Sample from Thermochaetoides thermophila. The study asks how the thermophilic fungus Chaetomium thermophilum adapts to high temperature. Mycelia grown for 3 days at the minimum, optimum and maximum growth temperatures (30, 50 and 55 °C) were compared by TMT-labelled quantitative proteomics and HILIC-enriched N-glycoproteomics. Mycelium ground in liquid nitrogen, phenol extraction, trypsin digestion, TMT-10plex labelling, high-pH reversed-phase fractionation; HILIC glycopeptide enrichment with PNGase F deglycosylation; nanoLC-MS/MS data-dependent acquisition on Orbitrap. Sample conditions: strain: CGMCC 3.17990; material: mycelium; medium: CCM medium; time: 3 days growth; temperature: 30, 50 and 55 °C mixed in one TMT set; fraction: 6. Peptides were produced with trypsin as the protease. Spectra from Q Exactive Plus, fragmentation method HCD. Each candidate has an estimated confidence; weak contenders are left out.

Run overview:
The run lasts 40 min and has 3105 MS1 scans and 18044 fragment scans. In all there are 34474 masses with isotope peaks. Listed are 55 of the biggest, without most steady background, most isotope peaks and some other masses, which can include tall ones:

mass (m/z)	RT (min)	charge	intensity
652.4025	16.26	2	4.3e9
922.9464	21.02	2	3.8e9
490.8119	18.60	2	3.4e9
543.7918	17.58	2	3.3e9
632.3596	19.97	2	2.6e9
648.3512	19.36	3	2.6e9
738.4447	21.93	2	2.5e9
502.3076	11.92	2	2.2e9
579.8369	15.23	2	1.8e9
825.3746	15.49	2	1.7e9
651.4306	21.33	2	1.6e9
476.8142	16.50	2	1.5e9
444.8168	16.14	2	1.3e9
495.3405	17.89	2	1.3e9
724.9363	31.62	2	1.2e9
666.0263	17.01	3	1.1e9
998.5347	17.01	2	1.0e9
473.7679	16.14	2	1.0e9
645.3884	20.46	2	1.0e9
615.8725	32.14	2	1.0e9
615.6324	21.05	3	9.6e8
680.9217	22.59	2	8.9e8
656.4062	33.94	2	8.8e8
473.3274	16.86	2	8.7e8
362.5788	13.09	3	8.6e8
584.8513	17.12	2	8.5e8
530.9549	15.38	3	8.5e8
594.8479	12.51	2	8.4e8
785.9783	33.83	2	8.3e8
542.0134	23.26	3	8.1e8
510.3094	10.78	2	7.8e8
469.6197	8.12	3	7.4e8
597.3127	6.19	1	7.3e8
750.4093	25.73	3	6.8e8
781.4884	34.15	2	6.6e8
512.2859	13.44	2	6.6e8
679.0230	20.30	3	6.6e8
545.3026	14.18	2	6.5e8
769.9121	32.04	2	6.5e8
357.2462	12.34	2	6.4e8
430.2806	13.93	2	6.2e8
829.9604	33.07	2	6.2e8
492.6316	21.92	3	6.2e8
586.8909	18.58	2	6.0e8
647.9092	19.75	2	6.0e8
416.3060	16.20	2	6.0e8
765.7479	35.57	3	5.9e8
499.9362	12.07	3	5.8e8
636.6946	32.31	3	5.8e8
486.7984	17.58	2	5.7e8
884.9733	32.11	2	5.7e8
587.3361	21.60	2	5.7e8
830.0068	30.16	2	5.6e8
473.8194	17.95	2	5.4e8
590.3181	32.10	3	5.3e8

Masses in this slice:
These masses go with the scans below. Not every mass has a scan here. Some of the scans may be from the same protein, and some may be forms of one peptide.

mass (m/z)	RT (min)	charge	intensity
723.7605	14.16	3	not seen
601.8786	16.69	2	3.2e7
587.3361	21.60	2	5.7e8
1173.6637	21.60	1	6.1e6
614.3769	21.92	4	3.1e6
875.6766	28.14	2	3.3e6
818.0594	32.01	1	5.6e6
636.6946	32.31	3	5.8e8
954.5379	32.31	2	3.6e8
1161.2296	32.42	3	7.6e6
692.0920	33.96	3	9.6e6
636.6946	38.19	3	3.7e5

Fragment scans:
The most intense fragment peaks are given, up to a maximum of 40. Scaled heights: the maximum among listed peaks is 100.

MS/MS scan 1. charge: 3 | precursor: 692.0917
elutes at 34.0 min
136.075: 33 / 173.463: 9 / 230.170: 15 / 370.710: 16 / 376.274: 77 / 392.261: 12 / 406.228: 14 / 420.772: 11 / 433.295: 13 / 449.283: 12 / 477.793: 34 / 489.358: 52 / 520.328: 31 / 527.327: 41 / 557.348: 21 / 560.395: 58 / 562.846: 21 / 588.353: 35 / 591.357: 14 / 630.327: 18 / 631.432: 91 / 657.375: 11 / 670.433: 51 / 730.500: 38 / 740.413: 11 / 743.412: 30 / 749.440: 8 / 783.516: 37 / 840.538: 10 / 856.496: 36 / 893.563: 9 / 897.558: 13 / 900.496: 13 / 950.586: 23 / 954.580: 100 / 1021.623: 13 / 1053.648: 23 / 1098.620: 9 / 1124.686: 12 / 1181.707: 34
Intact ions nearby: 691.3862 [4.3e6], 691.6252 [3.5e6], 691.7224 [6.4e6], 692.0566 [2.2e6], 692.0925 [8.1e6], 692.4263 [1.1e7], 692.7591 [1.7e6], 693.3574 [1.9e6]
Peptide matches:
1. [+229.1629]-DLVIIGGGVAGYVAAIK[+229.1629] (confidence 99%)
Fragment assignments:
* 954.58 = b8
* 631.43 = y4
* 376.27 = y1
* 560.40 = y3
* 489.36 = y2
* 670.43 = b4
* 730.50 = y5
* 783.52 = b5
* 1181.71 = b11
* 136.08 = Y immonium
* 950.59 = y7
* 1053.65 = b9
* 557.35 = b3
* 230.17 = intact tag
* 1021.62 = y8
* 897.56 = b7
* 1124.69 = b10
* 840.54 = b6
* 893.56 = y6

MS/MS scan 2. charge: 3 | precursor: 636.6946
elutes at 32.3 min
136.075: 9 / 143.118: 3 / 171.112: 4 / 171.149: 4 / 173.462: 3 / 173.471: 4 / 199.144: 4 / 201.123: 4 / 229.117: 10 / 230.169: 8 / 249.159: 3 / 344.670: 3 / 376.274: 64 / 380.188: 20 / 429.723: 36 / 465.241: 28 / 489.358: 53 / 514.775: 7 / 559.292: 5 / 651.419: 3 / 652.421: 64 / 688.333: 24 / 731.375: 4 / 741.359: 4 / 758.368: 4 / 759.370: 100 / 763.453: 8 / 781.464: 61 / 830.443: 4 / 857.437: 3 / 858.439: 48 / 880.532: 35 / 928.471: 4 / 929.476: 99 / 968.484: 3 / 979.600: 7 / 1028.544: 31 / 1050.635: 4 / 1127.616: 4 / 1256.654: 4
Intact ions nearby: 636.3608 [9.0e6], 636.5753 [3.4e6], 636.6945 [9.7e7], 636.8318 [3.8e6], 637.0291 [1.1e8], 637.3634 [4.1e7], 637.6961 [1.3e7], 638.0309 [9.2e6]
Peptide matches:
1. [+229.1629]-AEEEAVAVVEYIK[+229.1629] (confidence 99%)
Fragment assignments:
* 759.37 = b5
* 929.48 = b7
* 376.27 = y1
* 652.42 = y3
* 781.46 = y4
* 489.36 = y2
* 858.44 = b6
* 880.53 = y5
* 1028.54 = b8
* 688.33 = b4
* 229.12 = internal VE
* 136.08 = Y immonium
* 763.45 = y4-H2O
* 230.17 = intact tag
* 979.60 = y6
* 559.29 = b3
* 171.15 = internal VV-CO
* 731.38 = a5
* 1256.65 = b10
* 830.44 = a6
* 201.12 = internal VE-CO
* 171.11 = internal AV
* 741.36 = b5-H2O
* 1050.64 = y7
* 1127.62 = b9
* 199.14 = internal VV
* 143.12 = internal AV-CO

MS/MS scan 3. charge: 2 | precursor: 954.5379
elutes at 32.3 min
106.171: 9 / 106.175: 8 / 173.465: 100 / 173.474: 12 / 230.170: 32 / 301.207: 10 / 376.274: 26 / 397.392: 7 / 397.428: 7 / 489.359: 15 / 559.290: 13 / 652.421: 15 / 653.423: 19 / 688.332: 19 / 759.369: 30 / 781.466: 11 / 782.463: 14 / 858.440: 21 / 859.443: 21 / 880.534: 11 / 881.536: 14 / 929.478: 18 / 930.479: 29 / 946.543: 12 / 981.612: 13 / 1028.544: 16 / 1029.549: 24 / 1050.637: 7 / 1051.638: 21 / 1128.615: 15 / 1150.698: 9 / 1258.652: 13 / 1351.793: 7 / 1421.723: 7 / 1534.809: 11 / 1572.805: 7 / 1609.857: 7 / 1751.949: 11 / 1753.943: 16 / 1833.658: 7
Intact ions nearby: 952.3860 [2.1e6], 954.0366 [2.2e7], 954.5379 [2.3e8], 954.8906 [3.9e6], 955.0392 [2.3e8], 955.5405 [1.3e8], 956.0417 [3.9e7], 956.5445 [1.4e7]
The same neutral mass as scan 2, in a different charge state and at about the same time. The peaks in common include that scan's b7, b8, y1, y2, y3, y4, y5 and y7.
Peptide matches:
1. [+229.1629]-AEEEAVAVVEYIK[+229.1629] (confidence 99%)
Fragment assignments:
* 230.17 = intact tag
* 759.37 = b5
* 376.27 = y1
* 859.44 = b6 M+1
* 858.44 = b6
* 688.33 = b4
* 929.48 = b7
* 1028.54 = b8
* 489.36 = y2
* 652.42 = y3
* 559.29 = b3
* 880.53 = y5
* 781.47 = y4
* 301.21 = b1
* 1050.64 = y7

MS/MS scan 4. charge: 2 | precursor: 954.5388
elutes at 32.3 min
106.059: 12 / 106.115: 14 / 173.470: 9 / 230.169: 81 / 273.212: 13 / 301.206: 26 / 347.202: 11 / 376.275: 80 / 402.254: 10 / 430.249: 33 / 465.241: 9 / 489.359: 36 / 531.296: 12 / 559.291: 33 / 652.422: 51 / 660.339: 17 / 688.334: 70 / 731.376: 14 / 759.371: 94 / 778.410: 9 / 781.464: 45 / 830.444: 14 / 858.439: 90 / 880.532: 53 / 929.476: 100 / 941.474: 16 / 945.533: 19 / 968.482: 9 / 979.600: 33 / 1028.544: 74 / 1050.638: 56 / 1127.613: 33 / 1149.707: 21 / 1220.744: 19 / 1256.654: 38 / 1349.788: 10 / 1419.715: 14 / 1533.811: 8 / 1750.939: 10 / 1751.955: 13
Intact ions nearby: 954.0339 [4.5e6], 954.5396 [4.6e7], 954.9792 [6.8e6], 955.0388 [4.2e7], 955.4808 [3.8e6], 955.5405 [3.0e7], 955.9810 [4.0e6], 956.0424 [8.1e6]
Same neutral mass as scan 2, in a different charge state and at about the same time. The peaks in common include that scan's b10, y1, y2, y3, y4, y5, y6 and y7.
Peptide matches:
1. [+229.1629]-AEEEAVAVVEYIK[+229.1629] (confidence 99%)
Fragment assignments:
* 929.48 = b7
* 759.37 = b5
* 858.44 = b6
* 230.17 = intact tag
* 376.28 = y1
* 1028.54 = b8
* 688.33 = b4
* 1050.64 = y7
* 880.53 = y5
* 652.42 = y3
* 781.46 = y4
* 1256.65 = b10
* 489.36 = y2
* 979.60 = y6
* 1127.61 = b9
* 559.29 = b3
* 430.25 = b2
* 301.21 = b1
* 1149.71 = y8
* 945.53 = p-H2O(2+)
* 1220.74 = y9
* 660.34 = a4
* 731.38 = a5
* 1419.72 = b11
* 830.44 = a6
* 273.21 = a1
* 531.30 = a3
* 1349.79 = y10
* 402.25 = a2

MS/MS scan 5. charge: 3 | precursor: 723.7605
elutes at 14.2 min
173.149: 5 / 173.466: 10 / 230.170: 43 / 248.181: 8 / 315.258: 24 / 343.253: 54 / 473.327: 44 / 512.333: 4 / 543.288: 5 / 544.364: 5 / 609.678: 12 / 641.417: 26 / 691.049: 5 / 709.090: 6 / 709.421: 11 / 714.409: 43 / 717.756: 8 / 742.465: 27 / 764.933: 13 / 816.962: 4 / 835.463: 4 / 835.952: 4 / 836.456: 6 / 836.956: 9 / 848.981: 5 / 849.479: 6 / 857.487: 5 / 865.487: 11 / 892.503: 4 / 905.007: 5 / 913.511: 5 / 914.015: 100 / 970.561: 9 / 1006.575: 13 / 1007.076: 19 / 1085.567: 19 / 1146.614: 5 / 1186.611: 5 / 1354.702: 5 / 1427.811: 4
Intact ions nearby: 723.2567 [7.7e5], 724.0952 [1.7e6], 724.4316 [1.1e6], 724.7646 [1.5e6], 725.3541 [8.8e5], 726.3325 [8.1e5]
Peptide matches:
1. [+229.1629]-LPPK[+229.1629]ESTTDTPAPK[+229.1629] (confidence 99%)
Fragment assignments:
* 914.02 = y13(2+)
* 343.25 = b1
* 473.33 = y2
* 230.17 = intact tag
* 714.41 = b9(2+)
* 742.47 = y5
* 641.42 = y4
* 315.26 = a1
* 764.93 = b10(2+)
* 609.68 = y13(3+)
* 865.49 = y12(2+)
* 717.76 = p-H2O(3+)
* 849.48 = b12(2+) M+1
* 905.01 = y13-H2O(2+)
* 857.49 = y6
* 1146.61 = y9
* 544.36 = y3
* 848.98 = b12(2+)
* 512.33 = b5(2+)
* 1427.81 = b9
* 816.96 = y11(2+)

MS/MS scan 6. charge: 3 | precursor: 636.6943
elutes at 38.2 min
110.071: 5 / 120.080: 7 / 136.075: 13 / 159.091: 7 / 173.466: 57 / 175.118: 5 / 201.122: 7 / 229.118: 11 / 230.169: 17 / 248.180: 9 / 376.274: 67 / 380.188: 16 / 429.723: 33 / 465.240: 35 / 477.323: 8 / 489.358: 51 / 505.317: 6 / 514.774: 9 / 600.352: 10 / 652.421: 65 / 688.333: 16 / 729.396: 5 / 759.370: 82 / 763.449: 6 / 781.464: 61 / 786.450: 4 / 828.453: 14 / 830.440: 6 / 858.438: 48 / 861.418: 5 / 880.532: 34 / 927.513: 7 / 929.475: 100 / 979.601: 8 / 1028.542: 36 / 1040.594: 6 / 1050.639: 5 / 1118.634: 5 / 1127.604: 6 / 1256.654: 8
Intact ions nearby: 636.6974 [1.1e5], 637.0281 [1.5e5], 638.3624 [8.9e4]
Same neutral mass as scan 3, in a different charge state, but 6 min later. Shared peaks include scan 3's b7, b8, y1, y2, y3, y4, y5 and y7.
Peptide matches:
1. [+229.1629]-AEEEAVAVVEYIK[+229.1629] (confidence 99%)
Fragment assignments:
* 929.48 = b7
* 759.37 = b5
* 376.27 = y1
* 652.42 = y3
* 781.46 = y4
* 489.36 = y2
* 858.44 = b6
* 1028.54 = b8
* 880.53 = y5
* 230.17 = intact tag
* 688.33 = b4
* 136.08 = Y immonium
* 229.12 = internal VE
* 979.60 = y6
* 1256.65 = b10
* 201.12 = internal VE-CO
* 1127.60 = b9
* 763.45 = y4-H2O
* 830.44 = a6
* 1050.64 = y7

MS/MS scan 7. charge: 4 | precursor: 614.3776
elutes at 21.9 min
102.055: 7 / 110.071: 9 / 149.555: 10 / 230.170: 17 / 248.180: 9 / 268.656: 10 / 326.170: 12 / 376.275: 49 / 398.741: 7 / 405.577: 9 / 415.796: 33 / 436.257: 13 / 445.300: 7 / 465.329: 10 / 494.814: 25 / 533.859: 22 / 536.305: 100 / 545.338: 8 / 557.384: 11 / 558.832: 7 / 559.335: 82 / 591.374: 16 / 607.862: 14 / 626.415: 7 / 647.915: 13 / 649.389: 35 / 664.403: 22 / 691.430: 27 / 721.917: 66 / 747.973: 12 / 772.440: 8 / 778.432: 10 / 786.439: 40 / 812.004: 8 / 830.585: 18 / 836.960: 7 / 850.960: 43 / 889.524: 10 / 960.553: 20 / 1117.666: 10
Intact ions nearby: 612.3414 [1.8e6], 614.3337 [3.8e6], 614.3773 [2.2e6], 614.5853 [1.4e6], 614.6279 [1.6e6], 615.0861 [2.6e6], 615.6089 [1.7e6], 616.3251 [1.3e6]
Peptide matches:
1. [+229.1629]-TIISSTGALSLDHVPK[+229.1629]K[+229.1629] (confidence 99%)
Fragment assignments:
* 376.28 = y1
* 415.80 = y3(2+)
* 691.43 = y8(2+)
* 533.86 = y5(2+)
* 960.55 = b8
* 830.59 = y3
* 230.17 = intact tag
* 591.37 = y6(2+)
* 647.92 = y7(2+)
* 747.97 = y9(2+)
* 557.38 = b3
* 889.52 = b7
* 465.33 = y4(2+)
* 110.07 = H immonium
* 812.00 = y11(2+)

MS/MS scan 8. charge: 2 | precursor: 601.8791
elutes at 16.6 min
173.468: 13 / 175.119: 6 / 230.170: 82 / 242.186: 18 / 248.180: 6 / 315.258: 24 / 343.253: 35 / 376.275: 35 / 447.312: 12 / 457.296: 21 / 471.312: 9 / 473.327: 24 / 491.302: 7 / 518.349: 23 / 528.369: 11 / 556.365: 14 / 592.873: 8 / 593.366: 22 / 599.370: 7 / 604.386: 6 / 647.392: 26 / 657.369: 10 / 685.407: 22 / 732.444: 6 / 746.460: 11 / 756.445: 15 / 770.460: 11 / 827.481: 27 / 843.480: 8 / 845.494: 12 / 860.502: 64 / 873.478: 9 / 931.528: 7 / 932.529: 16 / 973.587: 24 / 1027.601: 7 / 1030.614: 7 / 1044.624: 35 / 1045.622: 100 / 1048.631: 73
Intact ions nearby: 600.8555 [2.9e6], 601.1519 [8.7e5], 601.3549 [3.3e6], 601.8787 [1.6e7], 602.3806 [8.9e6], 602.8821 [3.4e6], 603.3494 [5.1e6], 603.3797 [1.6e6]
Peptide matches:
1. [+229.1629]-INVEAAK[+229.1629] (confidence 99%)
Fragment assignments:
* 230.17 = intact tag
* 860.50 = y6
* 376.28 = y1
* 343.25 = b1
* 827.48 = b6
* 647.39 = y4
* 315.26 = a1
* 518.35 = y3
* 685.41 = b4
* 593.37 = p-NH3(2+)
* 457.30 = b2
* 756.45 = b5
* 556.37 = b3
* 447.31 = y2
* 746.46 = y5
* 528.37 = a3
* 592.87 = p-H2O(2+)
* 843.48 = y6-NH3

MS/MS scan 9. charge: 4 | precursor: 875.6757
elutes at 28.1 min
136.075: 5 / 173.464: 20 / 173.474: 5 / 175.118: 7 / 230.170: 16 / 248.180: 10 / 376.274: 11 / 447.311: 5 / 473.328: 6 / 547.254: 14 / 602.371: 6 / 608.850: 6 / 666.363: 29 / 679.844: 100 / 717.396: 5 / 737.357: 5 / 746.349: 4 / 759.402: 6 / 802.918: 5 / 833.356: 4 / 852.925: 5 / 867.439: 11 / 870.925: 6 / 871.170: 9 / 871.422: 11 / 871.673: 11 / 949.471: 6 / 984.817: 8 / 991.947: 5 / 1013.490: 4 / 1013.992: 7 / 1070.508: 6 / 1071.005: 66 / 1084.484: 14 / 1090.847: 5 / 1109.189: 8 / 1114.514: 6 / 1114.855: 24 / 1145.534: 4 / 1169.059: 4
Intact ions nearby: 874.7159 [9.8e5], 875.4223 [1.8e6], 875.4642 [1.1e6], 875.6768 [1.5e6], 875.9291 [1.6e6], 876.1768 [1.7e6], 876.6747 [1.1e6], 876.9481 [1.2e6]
Peptide matches:
1. [+229.1629]-DSDQALK[+229.1629]DWSEYEDPVQALTEEC[+57.0215]RR as its M+1 isotope (confidence 90%)
Fragment assignments:
* 679.84 = y11(2+)
* 1071.01 = b14(2+)
* 666.36 = b8(2+)
* 230.17 = intact tag
* 1084.48 = y17(2+)
* 547.25 = b3
* 871.42 = p-NH3(4+) M+1
* 871.67 = p-NH3(4+) M+2
* 867.44 = b11(2+)
* 871.17 = p-NH3(4+)
* 984.82 = y22(3+)
* 1013.99 = b13(2+) M+1
* 175.12 = y1
* 759.40 = b9(2+)
* 870.93 = p-H2O(4+)
* 608.85 = b7(2+)
* 737.36 = y12(2+)
* 802.92 = b10(2+)
* 136.08 = Y immonium
* 1013.49 = b13(2+)
* 833.36 = y6-NH3
* 1169.06 = b16(2+)
* 1145.53 = y9-NH3
* 746.35 = b5

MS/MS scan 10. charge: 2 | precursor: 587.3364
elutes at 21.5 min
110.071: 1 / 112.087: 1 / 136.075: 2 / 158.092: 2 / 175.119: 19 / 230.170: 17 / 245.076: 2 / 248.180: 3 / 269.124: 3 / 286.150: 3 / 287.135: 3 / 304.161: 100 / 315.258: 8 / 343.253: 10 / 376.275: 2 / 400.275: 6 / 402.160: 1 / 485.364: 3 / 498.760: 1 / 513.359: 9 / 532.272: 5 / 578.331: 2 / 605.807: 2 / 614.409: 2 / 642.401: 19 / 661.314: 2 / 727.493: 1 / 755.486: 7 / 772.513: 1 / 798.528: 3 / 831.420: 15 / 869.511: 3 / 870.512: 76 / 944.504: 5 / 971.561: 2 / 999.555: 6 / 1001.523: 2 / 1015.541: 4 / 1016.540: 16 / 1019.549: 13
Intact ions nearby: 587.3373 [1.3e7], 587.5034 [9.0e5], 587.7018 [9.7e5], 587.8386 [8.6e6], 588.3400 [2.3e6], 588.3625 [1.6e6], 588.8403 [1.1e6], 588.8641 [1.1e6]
Peptide matches:
1. [+229.1629]-IGIELDER (confidence 99%)
Fragment assignments:
* 304.16 = y2
* 870.51 = b6
* 642.40 = b4
* 175.12 = y1
* 230.17 = intact tag
* 831.42 = y7
* 343.25 = b1
* 513.36 = b3
* 315.26 = a1
* 755.49 = b5
* 999.56 = b7
* 400.28 = b2
* 532.27 = y4
* 287.14 = y2-NH3
* 485.36 = a3
* 286.15 = y2-H2O
* 158.09 = y1-NH3
* 614.41 = a4
* 578.33 = p-H2O(2+)
* 661.31 = y5
* 245.08 = internal DE
* 971.56 = a7
* 402.16 = y3-NH3
* 727.49 = a5
* 112.09 = R-NH3 immonium

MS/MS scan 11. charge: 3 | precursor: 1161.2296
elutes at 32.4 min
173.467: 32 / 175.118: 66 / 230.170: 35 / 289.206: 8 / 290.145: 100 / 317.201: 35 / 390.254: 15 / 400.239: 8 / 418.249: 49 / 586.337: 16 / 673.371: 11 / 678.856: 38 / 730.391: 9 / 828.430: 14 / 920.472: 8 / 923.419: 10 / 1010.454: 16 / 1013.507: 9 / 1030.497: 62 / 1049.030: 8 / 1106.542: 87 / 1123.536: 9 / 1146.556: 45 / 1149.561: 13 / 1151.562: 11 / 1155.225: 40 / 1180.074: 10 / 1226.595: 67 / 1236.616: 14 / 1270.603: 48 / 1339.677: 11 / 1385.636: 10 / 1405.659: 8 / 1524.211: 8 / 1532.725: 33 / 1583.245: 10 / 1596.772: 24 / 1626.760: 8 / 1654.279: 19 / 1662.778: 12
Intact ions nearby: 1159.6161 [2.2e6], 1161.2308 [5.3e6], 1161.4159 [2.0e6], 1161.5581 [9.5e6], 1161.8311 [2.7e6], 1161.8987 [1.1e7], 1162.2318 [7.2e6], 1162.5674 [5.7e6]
Peptide matches:
1. [+229.1629]-STPASGANDLGRPTTPSWADFLSSGFQVDDR (confidence 99%)
Fragment assignments:
* 290.15 = y2
* 1106.54 = b20(2+)
* 1226.60 = y22(2+)
* 175.12 = y1
* 1030.50 = b9
* 418.25 = b2
* 1270.60 = y11
* 1155.23 = p-H2O(3+)
* 678.86 = b12(2+)
* 317.20 = b1
* 230.17 = intact tag
* 1532.73 = y29(2+)
* 1596.77 = b29(2+)
* 1654.28 = b30(2+)
* 586.34 = b4
* 1010.45 = y9
* 390.25 = a2
* 828.43 = b15(2+)
* 1236.62 = b22(2+)
* 1339.68 = b12-NH3
* 673.37 = b5
* 1583.25 = y30(2+)
* 1385.64 = y12
* 1180.07 = b21(2+)
* 923.42 = y8
* 1013.51 = b18(2+)
* 1123.54 = y10
* 730.39 = b6
* 400.24 = b2-H2O
* 920.47 = b17(2+)
* 289.21 = a1
* 1524.21 = y29-NH3(2+)
* 1049.03 = b19(2+)

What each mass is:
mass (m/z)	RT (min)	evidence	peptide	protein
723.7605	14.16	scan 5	[+229.1629]-LPPK[+229.1629]ESTTDTPAPK[+229.1629]	Meiotically up-regulated protein Msb1/Mug8 domain-containing protein (G0SCJ0)
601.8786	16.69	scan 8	[+229.1629]-INVEAAK[+229.1629]	CTHT_0048590
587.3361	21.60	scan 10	[+229.1629]-IGIELDER	CTHT_0048590
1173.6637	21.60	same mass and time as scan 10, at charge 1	[+229.1629]-IGIELDER	CTHT_0048590
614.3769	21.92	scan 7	[+229.1629]-TIISSTGALSLDHVPK[+229.1629]K[+229.1629]	CTHT_0048590
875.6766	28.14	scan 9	[+229.1629]-DSDQALK[+229.1629]DWSEYEDPVQALTEEC[+57.0215]RR as its M+1 isotope	Meiotically up-regulated protein Msb1/Mug8 domain-containing protein (G0SCJ0)
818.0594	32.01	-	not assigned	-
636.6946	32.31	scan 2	[+229.1629]-AEEEAVAVVEYIK[+229.1629]	CTHT_0048590
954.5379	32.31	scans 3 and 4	[+229.1629]-AEEEAVAVVEYIK[+229.1629]	CTHT_0048590
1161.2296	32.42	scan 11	[+229.1629]-STPASGANDLGRPTTPSWADFLSSGFQVDDR	Meiotically up-regulated protein Msb1/Mug8 domain-containing protein (G0SCJ0)
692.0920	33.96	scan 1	[+229.1629]-DLVIIGGGVAGYVAAIK[+229.1629]	CTHT_0048590
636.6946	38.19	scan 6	[+229.1629]-AEEEAVAVVEYIK[+229.1629]	CTHT_0048590

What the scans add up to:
- Scans 1, 2, 3, 4, 6, 7, 8 and 10: 5 peptides of Dihydrolipoamide dehydrogenase (CTHT_0048590, G0SB20, Chaetomium thermophilum). These scans cover residues 41-57, 196-212, 287-293, 323-330 and 362-374 of its 504 residues.
- Scans 5, 9 and 11: 3 peptides of Meiotically up-regulated protein Msb1/Mug8 domain-containing protein (CTHT_0057410, G0SCJ0, Chaetomium thermophilum). These scans cover residues 302-326, 388-418 and 686-699 of its 1063 residues.